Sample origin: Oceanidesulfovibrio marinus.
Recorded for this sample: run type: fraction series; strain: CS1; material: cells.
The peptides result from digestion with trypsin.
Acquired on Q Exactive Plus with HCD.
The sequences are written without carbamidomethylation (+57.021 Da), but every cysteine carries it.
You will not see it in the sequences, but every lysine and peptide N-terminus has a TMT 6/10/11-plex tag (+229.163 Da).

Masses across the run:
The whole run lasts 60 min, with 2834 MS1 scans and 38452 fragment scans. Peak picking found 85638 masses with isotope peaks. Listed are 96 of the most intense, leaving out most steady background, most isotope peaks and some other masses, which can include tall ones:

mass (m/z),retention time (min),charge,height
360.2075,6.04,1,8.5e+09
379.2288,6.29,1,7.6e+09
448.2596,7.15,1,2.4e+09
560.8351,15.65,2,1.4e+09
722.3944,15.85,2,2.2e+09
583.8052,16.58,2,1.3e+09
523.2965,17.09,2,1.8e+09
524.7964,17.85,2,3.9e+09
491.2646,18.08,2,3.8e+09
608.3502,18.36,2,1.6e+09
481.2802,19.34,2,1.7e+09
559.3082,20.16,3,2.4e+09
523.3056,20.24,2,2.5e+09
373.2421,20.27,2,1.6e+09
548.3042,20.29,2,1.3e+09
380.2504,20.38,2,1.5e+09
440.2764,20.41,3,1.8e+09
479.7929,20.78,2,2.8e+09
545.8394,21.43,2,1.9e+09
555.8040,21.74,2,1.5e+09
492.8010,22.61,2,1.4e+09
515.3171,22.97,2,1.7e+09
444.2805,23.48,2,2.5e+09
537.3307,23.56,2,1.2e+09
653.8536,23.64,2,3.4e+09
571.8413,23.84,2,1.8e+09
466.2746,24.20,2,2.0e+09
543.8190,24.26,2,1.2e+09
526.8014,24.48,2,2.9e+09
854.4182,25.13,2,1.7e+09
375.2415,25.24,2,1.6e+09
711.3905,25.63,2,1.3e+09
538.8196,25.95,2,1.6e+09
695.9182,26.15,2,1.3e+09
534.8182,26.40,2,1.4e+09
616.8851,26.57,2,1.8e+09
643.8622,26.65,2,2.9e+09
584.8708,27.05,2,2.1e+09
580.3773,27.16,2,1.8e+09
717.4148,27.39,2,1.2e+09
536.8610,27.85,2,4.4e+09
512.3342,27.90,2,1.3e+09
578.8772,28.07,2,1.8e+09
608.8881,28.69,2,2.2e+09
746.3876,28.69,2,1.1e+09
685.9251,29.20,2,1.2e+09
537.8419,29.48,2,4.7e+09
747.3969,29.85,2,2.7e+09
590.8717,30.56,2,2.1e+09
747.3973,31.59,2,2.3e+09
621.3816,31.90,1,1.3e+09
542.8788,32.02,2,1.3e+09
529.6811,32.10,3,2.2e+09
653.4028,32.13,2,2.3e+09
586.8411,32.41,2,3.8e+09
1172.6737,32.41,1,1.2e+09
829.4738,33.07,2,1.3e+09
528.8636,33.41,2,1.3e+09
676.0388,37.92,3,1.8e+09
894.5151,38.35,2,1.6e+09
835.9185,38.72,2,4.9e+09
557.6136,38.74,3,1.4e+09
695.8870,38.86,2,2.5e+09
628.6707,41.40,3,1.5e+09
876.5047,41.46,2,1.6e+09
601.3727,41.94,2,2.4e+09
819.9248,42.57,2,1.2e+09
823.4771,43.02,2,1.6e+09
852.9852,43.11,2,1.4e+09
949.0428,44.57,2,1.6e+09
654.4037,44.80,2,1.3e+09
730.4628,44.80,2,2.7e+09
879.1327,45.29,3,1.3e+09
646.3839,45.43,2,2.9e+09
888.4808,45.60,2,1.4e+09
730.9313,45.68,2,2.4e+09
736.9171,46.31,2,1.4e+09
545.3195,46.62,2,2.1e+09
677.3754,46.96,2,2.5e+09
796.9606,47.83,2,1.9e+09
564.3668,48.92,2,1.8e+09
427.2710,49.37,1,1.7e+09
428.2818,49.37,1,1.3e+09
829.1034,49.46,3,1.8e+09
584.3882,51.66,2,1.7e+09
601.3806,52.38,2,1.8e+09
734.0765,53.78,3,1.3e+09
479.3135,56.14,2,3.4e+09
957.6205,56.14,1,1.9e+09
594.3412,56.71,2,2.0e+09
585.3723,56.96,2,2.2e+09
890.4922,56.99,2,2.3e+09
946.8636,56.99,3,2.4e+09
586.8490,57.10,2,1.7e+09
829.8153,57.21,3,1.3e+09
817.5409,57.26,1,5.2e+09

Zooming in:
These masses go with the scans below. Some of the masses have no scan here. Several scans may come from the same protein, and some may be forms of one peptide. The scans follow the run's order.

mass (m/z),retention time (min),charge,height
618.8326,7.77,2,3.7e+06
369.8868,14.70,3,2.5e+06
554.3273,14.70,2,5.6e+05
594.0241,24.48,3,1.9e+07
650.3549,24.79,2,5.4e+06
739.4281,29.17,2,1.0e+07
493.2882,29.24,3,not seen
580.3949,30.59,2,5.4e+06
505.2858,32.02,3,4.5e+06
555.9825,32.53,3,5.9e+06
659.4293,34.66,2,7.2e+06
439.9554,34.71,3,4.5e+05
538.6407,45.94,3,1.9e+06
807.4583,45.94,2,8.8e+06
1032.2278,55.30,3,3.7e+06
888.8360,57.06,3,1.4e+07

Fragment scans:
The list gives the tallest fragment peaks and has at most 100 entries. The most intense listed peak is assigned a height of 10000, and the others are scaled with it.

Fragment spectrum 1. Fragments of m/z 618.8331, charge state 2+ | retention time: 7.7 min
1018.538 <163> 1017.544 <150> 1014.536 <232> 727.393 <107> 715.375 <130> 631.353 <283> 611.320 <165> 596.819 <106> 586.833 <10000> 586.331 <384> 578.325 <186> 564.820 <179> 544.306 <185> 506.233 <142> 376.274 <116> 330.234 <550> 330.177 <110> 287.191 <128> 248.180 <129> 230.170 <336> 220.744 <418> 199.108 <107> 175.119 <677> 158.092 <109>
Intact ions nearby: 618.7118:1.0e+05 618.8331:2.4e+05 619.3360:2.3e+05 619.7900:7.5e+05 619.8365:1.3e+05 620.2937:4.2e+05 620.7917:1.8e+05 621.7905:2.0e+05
Sequences that fit:
  GQTM(ox)QVTAR (confidence 90%)
Annotated peaks:
ion	m/z
y1-NH3	158.092
y1	175.119
cleaved tag	230.170
b1	287.191
y3-NH3	330.177
p-CH4SO++	586.833
b5-CH4SO	727.393

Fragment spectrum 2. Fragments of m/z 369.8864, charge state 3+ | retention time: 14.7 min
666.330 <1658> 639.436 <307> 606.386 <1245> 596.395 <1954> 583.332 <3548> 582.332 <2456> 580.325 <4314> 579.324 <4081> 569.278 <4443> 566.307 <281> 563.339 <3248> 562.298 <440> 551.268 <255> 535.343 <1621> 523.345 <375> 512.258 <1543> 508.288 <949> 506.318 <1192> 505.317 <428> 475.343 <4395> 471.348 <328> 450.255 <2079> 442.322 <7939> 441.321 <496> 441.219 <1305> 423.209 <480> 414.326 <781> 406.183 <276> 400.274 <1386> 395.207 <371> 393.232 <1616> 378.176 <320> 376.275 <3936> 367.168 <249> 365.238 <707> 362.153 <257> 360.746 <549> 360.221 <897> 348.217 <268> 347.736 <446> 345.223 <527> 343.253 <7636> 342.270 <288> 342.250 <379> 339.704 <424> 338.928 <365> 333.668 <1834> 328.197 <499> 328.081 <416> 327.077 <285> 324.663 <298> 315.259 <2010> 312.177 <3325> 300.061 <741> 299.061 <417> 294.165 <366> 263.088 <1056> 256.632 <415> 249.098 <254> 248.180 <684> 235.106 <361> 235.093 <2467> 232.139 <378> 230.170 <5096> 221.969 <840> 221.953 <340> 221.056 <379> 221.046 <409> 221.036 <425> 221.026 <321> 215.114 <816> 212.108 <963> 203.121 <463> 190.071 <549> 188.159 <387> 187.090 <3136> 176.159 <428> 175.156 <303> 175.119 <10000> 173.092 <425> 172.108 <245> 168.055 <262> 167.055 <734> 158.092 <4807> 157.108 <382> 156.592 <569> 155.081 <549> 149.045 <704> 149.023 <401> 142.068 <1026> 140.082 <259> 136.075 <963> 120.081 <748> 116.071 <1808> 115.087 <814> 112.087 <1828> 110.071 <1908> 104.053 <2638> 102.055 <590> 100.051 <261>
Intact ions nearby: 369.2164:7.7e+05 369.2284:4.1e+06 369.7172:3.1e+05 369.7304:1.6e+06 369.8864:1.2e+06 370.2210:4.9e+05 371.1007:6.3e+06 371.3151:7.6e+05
Sequences that fit:
  IVPGAEHR (confidence 99%)
Annotated peaks:
ion	m/z
imm(E)	102.055
imm(H)	110.071
imm(R-NH3)	112.087
y2++	156.592
y1-H2O	157.108
y1-NH3	158.092
y1	175.119
y3-H2O++	212.108
cleaved tag	230.170
y4++	256.632
y2-H2O	294.165
y2	312.177
a1	315.259
y6-H2O++	324.663
y6++	333.668
b1	343.253
a2	414.326
y3-H2O	423.209
y3	441.219
b2	442.322
y4	512.258
y5-H2O	551.268
y5	569.278
b4	596.395
y6	666.330

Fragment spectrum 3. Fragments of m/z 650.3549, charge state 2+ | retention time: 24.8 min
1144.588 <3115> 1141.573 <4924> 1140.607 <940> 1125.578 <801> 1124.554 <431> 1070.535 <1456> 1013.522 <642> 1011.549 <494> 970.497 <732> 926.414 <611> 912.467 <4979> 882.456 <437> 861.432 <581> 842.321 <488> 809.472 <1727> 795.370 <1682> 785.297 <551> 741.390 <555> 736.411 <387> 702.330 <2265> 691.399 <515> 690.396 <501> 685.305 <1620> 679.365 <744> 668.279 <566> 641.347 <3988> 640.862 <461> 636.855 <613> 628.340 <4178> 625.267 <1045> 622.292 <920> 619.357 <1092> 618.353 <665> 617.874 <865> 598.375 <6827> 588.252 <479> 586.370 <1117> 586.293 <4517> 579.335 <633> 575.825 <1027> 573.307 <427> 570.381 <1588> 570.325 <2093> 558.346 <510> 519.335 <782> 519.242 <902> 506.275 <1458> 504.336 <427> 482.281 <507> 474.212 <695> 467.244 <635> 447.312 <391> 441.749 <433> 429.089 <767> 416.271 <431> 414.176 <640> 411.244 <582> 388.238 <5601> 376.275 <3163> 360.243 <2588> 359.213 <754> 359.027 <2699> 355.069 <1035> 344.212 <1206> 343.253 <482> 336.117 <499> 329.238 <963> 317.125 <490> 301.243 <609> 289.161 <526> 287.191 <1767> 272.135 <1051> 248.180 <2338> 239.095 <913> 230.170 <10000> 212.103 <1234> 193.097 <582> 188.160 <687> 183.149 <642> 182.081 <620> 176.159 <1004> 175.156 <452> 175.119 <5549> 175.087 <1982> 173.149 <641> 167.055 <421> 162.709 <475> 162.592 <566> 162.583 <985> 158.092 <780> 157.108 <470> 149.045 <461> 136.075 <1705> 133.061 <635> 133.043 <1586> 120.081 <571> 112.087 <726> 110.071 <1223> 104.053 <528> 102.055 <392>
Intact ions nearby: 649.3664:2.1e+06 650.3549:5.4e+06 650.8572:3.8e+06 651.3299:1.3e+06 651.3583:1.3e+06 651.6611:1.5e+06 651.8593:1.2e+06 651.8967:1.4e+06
Sequences that fit:
  GTDYVFRGR (confidence 85%)
  anything else (confidence 15%)
Annotated peaks:
ion	m/z
imm(R-NH3)	112.087
imm(F)	120.081
imm(Y)	136.075
y1-H2O	157.108
y1-NH3	158.092
y1	175.119
cleaved tag	230.170
b1	287.191
a2	360.243
b2	388.238
p-H2O++	641.347
b6	912.467
y8	1013.522
b8	1125.578

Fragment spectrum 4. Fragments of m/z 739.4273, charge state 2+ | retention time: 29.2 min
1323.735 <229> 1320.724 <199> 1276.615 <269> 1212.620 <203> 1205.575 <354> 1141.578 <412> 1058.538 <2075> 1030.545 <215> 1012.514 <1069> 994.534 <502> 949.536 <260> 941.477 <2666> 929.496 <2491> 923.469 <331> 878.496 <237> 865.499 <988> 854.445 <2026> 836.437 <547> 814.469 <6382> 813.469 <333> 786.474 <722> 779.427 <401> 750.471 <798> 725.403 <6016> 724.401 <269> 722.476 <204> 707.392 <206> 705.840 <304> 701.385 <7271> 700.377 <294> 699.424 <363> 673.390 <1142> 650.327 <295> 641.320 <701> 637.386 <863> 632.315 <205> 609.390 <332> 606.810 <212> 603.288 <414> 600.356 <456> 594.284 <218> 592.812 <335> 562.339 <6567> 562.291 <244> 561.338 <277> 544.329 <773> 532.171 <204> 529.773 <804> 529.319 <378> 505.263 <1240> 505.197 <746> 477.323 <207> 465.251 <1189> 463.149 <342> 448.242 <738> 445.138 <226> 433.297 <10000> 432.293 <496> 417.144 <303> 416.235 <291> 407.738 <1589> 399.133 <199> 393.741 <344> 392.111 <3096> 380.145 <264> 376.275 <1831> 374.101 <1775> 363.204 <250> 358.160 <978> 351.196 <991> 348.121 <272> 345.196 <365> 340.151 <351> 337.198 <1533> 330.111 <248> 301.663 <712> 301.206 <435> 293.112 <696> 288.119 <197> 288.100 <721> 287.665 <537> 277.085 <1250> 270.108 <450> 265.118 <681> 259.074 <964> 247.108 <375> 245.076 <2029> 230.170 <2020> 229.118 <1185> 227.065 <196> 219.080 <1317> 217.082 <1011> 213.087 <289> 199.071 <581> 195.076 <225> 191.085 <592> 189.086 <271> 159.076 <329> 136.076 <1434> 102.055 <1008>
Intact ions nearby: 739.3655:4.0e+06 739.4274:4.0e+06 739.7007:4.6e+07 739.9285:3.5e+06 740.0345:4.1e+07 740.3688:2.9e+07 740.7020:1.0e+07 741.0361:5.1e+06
Sequences that fit:
  DALAVCAATK (confidence 90%)
Annotated peaks:
ion	m/z
cleaved tag	230.170
b1	345.196
y1	376.275
b2	416.235
y2	477.323
b3	529.319
b4	600.356
b5	699.424
y5	779.427
y6	878.496
y7	949.536
Further peaks fit a co-eluting peptide: AM(ox)GPVIDEM(ox)ASEYEGK [z=3] - y2 433.297, b2 448.242, b3 505.263, y3 562.339, b5 701.385, y4 725.403, b6 814.469, y5 854.445, b7 929.496, y6 941.477, y7 1012.514, b8 1058.538, b9 1205.575, b10 1276.615

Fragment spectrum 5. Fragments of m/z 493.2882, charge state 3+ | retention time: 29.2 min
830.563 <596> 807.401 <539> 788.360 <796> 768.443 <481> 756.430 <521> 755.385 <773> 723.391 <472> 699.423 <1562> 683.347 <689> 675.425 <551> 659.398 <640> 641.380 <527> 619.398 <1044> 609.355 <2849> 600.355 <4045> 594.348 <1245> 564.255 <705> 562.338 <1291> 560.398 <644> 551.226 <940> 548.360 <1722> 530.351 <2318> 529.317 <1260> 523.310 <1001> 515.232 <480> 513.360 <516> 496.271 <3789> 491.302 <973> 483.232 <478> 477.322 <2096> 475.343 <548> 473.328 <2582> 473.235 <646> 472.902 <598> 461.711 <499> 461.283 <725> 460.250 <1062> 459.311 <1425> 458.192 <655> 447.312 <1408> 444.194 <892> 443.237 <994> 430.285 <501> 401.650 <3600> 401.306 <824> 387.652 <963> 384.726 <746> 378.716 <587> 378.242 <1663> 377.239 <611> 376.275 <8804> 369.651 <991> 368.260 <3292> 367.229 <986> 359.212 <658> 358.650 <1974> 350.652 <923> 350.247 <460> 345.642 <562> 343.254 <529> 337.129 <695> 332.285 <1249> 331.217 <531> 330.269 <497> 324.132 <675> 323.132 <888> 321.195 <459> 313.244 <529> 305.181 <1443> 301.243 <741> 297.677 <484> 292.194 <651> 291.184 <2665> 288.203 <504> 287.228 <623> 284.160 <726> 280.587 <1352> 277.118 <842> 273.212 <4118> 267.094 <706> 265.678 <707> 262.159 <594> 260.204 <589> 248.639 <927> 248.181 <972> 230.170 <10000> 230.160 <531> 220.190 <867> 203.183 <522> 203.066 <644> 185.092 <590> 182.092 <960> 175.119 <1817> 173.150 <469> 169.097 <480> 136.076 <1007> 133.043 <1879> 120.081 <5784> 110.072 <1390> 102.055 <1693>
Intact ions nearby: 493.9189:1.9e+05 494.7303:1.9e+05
The same neutral mass as scan 4, in a different charge state and at about the same time. The peaks in common include that scan's b3, b4, b5, y1 and y2.
Sequences that fit:
  DALAVCAATK (confidence 99%)
Annotated peaks:
ion	m/z
imm(C(cam))	133.043
y2-H2O++	230.160
cleaved tag	230.170
y3-H2O++	265.678
y1	376.275
y2-H2O	459.311
y2	477.322
b3	529.317
y3-H2O	530.351
y3	548.360
b4	600.355
y4	619.398
b5	699.423

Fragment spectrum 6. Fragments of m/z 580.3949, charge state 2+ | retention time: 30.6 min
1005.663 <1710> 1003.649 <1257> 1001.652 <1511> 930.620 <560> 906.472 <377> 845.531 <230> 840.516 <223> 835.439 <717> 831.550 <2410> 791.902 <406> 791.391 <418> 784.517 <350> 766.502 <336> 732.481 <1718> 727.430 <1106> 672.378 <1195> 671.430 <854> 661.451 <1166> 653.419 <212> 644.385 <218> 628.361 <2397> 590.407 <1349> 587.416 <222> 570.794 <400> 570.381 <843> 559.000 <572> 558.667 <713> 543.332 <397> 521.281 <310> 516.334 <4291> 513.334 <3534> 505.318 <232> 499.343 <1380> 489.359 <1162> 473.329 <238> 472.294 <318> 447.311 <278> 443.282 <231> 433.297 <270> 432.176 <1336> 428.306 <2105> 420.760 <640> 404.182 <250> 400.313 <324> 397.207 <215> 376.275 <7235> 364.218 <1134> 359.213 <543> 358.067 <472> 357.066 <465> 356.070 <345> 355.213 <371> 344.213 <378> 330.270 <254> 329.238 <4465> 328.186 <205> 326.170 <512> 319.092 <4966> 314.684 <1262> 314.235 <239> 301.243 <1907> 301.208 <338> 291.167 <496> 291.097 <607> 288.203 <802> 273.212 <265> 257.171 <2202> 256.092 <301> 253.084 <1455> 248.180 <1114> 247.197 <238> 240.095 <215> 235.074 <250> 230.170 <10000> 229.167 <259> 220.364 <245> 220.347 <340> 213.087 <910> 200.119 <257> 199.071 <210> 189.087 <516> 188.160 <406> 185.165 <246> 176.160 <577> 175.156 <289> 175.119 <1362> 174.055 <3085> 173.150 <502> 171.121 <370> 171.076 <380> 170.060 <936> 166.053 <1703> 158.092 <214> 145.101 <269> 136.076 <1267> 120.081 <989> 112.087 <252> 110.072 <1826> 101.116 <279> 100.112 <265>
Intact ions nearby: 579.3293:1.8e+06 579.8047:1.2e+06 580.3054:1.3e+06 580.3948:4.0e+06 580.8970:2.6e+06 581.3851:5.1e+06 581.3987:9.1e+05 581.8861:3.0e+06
Sequences that fit:
  VVAATIK (confidence 99%)
Annotated peaks:
ion	m/z
cleaved tag	230.170
a1	301.243
b1	329.238
y1	376.275
a2	400.313
b2	428.306
y2	489.359
b3	499.343
b4	570.381
y3	590.407
b5-H2O	653.419
b5	671.430
y5	732.481
b6-H2O	766.502
b6	784.517
y6	831.550

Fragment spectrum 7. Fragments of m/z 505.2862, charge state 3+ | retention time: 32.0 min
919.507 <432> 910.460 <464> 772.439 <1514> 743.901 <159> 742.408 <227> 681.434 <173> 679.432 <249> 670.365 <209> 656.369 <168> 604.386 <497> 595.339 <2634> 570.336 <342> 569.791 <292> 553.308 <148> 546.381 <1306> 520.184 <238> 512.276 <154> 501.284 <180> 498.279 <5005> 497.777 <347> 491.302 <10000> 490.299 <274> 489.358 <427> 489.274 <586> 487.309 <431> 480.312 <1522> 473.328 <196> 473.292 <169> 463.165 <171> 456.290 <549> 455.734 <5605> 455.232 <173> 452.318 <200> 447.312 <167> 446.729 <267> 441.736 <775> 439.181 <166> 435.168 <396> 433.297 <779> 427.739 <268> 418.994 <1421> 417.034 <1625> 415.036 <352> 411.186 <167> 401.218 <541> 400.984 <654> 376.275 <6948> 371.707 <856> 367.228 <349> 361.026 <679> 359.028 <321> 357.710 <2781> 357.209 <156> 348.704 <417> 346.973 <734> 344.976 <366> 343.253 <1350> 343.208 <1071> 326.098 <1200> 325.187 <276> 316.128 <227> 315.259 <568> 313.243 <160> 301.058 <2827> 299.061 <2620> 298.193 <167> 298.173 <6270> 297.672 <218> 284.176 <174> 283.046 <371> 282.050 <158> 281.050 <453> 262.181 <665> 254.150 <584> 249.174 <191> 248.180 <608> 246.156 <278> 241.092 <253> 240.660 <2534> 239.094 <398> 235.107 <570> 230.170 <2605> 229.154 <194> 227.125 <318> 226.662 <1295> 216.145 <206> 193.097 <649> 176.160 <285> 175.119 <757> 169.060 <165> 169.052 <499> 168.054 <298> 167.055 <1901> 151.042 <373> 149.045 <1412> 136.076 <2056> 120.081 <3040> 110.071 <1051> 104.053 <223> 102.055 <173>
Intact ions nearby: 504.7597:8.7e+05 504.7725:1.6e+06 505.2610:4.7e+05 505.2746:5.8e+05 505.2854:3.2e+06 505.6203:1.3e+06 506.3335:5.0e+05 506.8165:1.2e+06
Sequences that fit: unassigned

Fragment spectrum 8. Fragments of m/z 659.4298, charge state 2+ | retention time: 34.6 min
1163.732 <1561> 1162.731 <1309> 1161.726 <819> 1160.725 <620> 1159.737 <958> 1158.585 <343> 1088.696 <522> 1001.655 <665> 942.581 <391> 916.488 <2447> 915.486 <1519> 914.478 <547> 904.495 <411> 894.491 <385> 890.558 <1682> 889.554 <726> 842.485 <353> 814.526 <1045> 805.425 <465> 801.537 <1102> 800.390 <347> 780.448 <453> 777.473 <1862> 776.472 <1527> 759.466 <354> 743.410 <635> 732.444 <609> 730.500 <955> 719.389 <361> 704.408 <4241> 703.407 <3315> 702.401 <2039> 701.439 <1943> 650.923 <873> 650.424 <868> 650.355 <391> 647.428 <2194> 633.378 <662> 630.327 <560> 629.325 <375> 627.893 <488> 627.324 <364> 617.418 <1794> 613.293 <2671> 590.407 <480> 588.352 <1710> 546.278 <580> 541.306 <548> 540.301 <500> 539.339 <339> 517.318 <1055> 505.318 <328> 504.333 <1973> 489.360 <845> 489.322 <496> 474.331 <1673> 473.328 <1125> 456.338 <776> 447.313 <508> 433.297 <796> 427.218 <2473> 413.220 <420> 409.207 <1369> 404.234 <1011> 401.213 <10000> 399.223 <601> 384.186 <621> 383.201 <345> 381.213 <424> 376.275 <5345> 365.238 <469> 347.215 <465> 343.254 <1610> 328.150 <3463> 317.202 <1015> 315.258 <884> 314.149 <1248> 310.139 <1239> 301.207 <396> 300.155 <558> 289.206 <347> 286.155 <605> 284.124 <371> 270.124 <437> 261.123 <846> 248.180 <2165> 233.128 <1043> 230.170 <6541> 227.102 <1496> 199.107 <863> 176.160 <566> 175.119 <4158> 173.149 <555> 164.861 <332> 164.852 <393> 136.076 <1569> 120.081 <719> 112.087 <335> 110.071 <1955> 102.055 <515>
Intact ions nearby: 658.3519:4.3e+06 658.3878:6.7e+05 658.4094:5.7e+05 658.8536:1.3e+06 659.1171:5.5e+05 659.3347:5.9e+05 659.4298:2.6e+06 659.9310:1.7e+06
Sequences that fit:
  SSIAIIQK (confidence 99%)
Annotated peaks:
ion	m/z
cleaved tag	230.170
a1	289.206
b1	317.202
y1	376.275
b2	404.234
a3	489.322
y2	504.333
b3	517.318
b4	588.352
y3	617.418
p-H2O++	650.424
p-H2O++ M+1	650.923
b5	701.439
y4	730.500
y5	801.537
b6	814.526
b7	942.581
y7	1001.655

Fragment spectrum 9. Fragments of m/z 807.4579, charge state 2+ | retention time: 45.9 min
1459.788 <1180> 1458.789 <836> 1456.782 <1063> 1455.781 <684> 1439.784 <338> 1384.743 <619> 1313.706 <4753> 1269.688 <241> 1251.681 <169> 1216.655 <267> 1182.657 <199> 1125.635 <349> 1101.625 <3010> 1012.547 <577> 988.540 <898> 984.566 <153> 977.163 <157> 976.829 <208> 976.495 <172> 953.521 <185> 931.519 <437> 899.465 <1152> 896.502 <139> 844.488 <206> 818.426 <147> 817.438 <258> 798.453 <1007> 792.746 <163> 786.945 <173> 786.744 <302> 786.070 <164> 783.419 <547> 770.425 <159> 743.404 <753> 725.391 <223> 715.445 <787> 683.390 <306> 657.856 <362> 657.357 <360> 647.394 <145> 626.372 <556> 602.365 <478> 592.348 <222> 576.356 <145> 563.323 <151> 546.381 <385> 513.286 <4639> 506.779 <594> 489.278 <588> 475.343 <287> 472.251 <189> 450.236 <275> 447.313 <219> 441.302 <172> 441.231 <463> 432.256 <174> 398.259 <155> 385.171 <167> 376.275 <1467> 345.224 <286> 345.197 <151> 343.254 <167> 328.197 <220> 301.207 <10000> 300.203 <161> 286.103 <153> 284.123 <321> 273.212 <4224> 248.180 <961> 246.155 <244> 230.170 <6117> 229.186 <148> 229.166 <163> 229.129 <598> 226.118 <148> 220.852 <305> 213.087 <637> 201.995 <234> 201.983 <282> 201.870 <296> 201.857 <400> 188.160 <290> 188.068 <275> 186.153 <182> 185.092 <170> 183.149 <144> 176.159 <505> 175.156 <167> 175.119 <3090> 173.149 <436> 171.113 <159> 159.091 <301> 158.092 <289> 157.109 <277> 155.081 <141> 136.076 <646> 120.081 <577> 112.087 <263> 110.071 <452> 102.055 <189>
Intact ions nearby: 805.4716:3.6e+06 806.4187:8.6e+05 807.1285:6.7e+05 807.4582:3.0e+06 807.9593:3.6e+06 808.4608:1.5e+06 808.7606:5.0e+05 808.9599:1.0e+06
Sequences that fit:
  APDLGSEILGSVAR (confidence 99%)
Annotated peaks:
ion	m/z
imm(E)	102.055
imm(R-NH3)	112.087
y1-H2O	157.109
y1-NH3	158.092
internal LG	171.113
y1	175.119
internal PD-CO	185.092
internal PD	213.087
y2-NH3	229.129
cleaved tag	230.170
y2	246.155
a1	273.212
b1	301.207
y3-NH3	328.197
y3	345.224
b2	398.259
y4	432.256
y5-NH3	472.251
y5	489.278
b3	513.286
y6	602.365
b4	626.372
y13++	657.357
y13++ M+1	657.856
b5	683.390
y7	715.445
b6	770.425
p-H2O++	798.453
y8	844.488
b7	899.465
y9	931.519
y10	988.540
b8	1012.547
y11	1101.625
b9	1125.635
b10	1182.657
y12	1216.655
b11-H2O	1251.681
b11	1269.688
y13	1313.706
b13	1439.784

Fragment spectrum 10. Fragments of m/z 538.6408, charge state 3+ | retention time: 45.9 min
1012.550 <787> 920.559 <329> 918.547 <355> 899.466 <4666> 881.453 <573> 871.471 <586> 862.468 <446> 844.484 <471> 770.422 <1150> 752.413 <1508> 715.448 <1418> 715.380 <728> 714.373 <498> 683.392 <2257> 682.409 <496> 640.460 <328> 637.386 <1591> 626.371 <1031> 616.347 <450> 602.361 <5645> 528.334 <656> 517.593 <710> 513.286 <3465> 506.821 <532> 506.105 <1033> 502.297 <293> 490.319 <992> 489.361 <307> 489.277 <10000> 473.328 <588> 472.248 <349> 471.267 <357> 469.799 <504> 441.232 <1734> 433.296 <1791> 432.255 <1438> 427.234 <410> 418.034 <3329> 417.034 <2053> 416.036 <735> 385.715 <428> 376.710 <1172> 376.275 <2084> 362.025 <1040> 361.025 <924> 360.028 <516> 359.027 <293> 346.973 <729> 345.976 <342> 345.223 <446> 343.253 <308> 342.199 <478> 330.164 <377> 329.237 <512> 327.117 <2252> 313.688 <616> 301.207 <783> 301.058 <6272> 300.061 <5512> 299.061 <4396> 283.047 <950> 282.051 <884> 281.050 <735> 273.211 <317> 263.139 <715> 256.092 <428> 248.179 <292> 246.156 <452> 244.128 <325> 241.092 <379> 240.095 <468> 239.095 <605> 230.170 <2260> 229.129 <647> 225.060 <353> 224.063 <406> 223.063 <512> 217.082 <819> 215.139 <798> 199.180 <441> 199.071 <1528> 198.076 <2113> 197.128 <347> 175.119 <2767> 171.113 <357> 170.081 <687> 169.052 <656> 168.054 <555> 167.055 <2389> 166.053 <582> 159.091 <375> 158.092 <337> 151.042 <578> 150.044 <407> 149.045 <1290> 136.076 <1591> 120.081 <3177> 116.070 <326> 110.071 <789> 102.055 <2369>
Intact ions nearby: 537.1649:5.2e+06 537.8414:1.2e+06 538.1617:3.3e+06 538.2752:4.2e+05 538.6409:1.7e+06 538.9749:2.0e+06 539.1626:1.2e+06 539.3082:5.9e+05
The same neutral mass as scan 9, at another charge and at about the same time. Recurring here: scan 9's y1, y2, y3, y4, y5, y6, y7 and y8.
Sequences that fit:
  APDLGSEILGSVAR (confidence 99%)
Annotated peaks:
ion	m/z
imm(E)	102.055
y1-NH3	158.092
y1	175.119
y2-NH3	229.129
cleaved tag	230.170
internal GSV	244.128
y2	246.156
a1	273.211
b1	301.207
internal SEI	330.164
y3	345.223
y4	432.255
y5-H2O	471.267
y5-NH3	472.248
y5	489.277
b3	513.286
y6	602.361
b4	626.371
b5	683.392
y7	715.448
b6-H2O	752.413
b6	770.422
y8	844.484
a7	871.471
b7-H2O	881.453
b7	899.466
b8	1012.550

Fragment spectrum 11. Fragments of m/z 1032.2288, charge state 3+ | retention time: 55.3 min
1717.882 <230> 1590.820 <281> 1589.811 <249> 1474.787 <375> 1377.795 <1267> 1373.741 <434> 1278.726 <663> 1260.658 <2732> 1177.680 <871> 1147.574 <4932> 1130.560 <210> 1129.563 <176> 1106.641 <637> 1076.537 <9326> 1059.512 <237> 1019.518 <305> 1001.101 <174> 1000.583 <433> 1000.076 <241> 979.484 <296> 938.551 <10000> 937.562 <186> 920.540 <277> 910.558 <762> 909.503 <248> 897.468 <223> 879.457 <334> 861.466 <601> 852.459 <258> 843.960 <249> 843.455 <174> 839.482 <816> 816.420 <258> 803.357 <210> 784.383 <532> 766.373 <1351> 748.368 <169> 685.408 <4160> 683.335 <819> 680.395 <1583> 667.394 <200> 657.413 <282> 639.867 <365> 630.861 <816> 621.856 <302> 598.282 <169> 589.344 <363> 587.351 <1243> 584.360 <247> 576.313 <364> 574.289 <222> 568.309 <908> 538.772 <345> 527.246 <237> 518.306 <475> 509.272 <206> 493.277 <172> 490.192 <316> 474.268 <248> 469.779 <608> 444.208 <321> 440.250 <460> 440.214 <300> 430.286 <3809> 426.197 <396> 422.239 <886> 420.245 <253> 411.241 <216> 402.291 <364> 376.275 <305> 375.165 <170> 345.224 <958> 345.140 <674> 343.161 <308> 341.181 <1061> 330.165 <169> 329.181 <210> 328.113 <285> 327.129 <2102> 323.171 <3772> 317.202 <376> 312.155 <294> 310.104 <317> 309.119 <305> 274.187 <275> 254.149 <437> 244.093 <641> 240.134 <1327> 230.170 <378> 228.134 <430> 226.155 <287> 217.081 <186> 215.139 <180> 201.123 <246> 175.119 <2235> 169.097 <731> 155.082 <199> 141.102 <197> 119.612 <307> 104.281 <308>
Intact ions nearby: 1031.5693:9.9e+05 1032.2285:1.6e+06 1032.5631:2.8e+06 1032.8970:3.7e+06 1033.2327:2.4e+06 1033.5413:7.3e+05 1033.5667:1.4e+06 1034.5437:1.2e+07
Sequences that fit: no reliable match

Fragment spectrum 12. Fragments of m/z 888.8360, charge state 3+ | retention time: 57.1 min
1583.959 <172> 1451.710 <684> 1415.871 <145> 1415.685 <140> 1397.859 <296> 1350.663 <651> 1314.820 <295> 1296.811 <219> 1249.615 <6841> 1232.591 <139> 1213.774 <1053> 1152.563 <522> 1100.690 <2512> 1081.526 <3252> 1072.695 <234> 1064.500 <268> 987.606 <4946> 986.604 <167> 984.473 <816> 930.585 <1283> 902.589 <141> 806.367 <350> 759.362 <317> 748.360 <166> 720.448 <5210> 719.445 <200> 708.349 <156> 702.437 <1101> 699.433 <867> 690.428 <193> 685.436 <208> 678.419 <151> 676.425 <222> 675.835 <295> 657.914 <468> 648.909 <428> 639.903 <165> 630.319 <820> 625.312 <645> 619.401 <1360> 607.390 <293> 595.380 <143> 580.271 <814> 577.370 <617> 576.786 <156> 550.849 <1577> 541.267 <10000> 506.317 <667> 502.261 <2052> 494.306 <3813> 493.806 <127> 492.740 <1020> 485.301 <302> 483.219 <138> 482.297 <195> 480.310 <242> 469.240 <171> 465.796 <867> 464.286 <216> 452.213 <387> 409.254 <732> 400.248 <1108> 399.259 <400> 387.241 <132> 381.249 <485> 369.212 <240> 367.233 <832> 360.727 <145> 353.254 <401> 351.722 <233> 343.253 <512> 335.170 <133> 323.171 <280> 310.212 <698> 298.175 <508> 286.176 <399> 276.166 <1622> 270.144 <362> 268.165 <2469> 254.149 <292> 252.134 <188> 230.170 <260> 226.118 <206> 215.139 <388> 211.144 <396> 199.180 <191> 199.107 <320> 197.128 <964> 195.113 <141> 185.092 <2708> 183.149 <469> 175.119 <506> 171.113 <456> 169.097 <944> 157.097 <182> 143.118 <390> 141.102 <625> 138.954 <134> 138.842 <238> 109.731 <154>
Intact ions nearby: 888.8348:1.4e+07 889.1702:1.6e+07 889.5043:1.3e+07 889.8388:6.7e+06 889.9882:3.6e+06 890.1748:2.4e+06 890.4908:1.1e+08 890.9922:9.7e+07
Sequences that fit:
  LYLTPLGLLTTPAPPQEQPETR (confidence 99%)
Annotated peaks:
ion	m/z
internal PA-CO	141.102
internal LG-CO	143.118
internal PA	169.097
internal LG	171.113
y1	175.119
internal PL-CO	183.149
internal PP	195.113
internal LT-H2O	197.128
internal TP	199.107
internal PL	211.144
internal LT	215.139
internal PQ	226.118
cleaved tag	230.170
internal TPA-H2O	252.134
internal PLG	268.165
internal TPA	270.144
y2	276.166
internal PPQ	323.171
b1	343.253
internal TPLG	369.212
internal PLGL	381.249
internal PPQE	452.213
internal PQEQ	483.219
y8++	492.740
y4	502.261
b2	506.317
y9++	541.267
y10++	576.786
internal PPQEQ	580.271
internal PLGLLT	595.380
b3	619.401
y11++	625.312
y5	630.319
y12++	675.835
b4-H2O	702.437
b4	720.448
y6	759.362
a6	902.589
b6	930.585
y8	984.473
b7	987.606
y9-NH3	1064.500
a8	1072.695
y9	1081.526
b8	1100.690
y10	1152.563
b9	1213.774
y11-NH3	1232.591
y11	1249.615
b10-H2O	1296.811
b10	1314.820
y12	1350.663
b11-H2O	1397.859
b11	1415.871
y13	1451.710
b13	1583.959

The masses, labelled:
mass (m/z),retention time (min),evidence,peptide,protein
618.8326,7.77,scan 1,GQTM(ox)QVTAR,DUF4189 domain-containing protein (A0ABX6NED9)
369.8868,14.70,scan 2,IVPGAEHR,diguanylate cyclase (A0A6P1ZML7)
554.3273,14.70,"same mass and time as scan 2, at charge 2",IVPGAEHR,diguanylate cyclase (A0A6P1ZML7)
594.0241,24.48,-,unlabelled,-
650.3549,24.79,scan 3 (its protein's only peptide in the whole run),GTDYVFRGR,Uracil permease (A0A6P1ZGP3) (rests on one peptide)
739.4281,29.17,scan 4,DALAVCAATK,diguanylate cyclase (A0A6P1ZML7)
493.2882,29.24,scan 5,DALAVCAATK,diguanylate cyclase (A0A6P1ZML7)
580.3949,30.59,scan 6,VVAATIK,diguanylate cyclase (A0A6P1ZML7)
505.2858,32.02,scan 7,unlabelled,-
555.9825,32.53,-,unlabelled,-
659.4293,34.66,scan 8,SSIAIIQK,diguanylate cyclase (A0A6P1ZML7)
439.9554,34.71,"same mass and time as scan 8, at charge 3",SSIAIIQK,diguanylate cyclase (A0A6P1ZML7)
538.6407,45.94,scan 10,APDLGSEILGSVAR,DUF4189 domain-containing protein (A0ABX6NED9)
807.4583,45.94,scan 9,APDLGSEILGSVAR,DUF4189 domain-containing protein (A0ABX6NED9)
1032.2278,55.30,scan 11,unlabelled,-
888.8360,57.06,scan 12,LYLTPLGLLTTPAPPQEQPETR,DUF4189 domain-containing protein (A0ABX6NED9)

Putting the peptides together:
- Scans 1, 9, 10 and 12: 3 peptides of DUF4189 domain-containing protein (E8L03_08530, A0ABX6NED9). These scans cover residues 69-91 and 111-132 of its 227 residues.
- Scans 2, 4, 5, 6 and 8: 4 peptides of diguanylate cyclase (DQK91_03080, A0A6P1ZML7). These scans cover residues 9-18, 104-111, 321-327 and 375-382 of its 434 residues.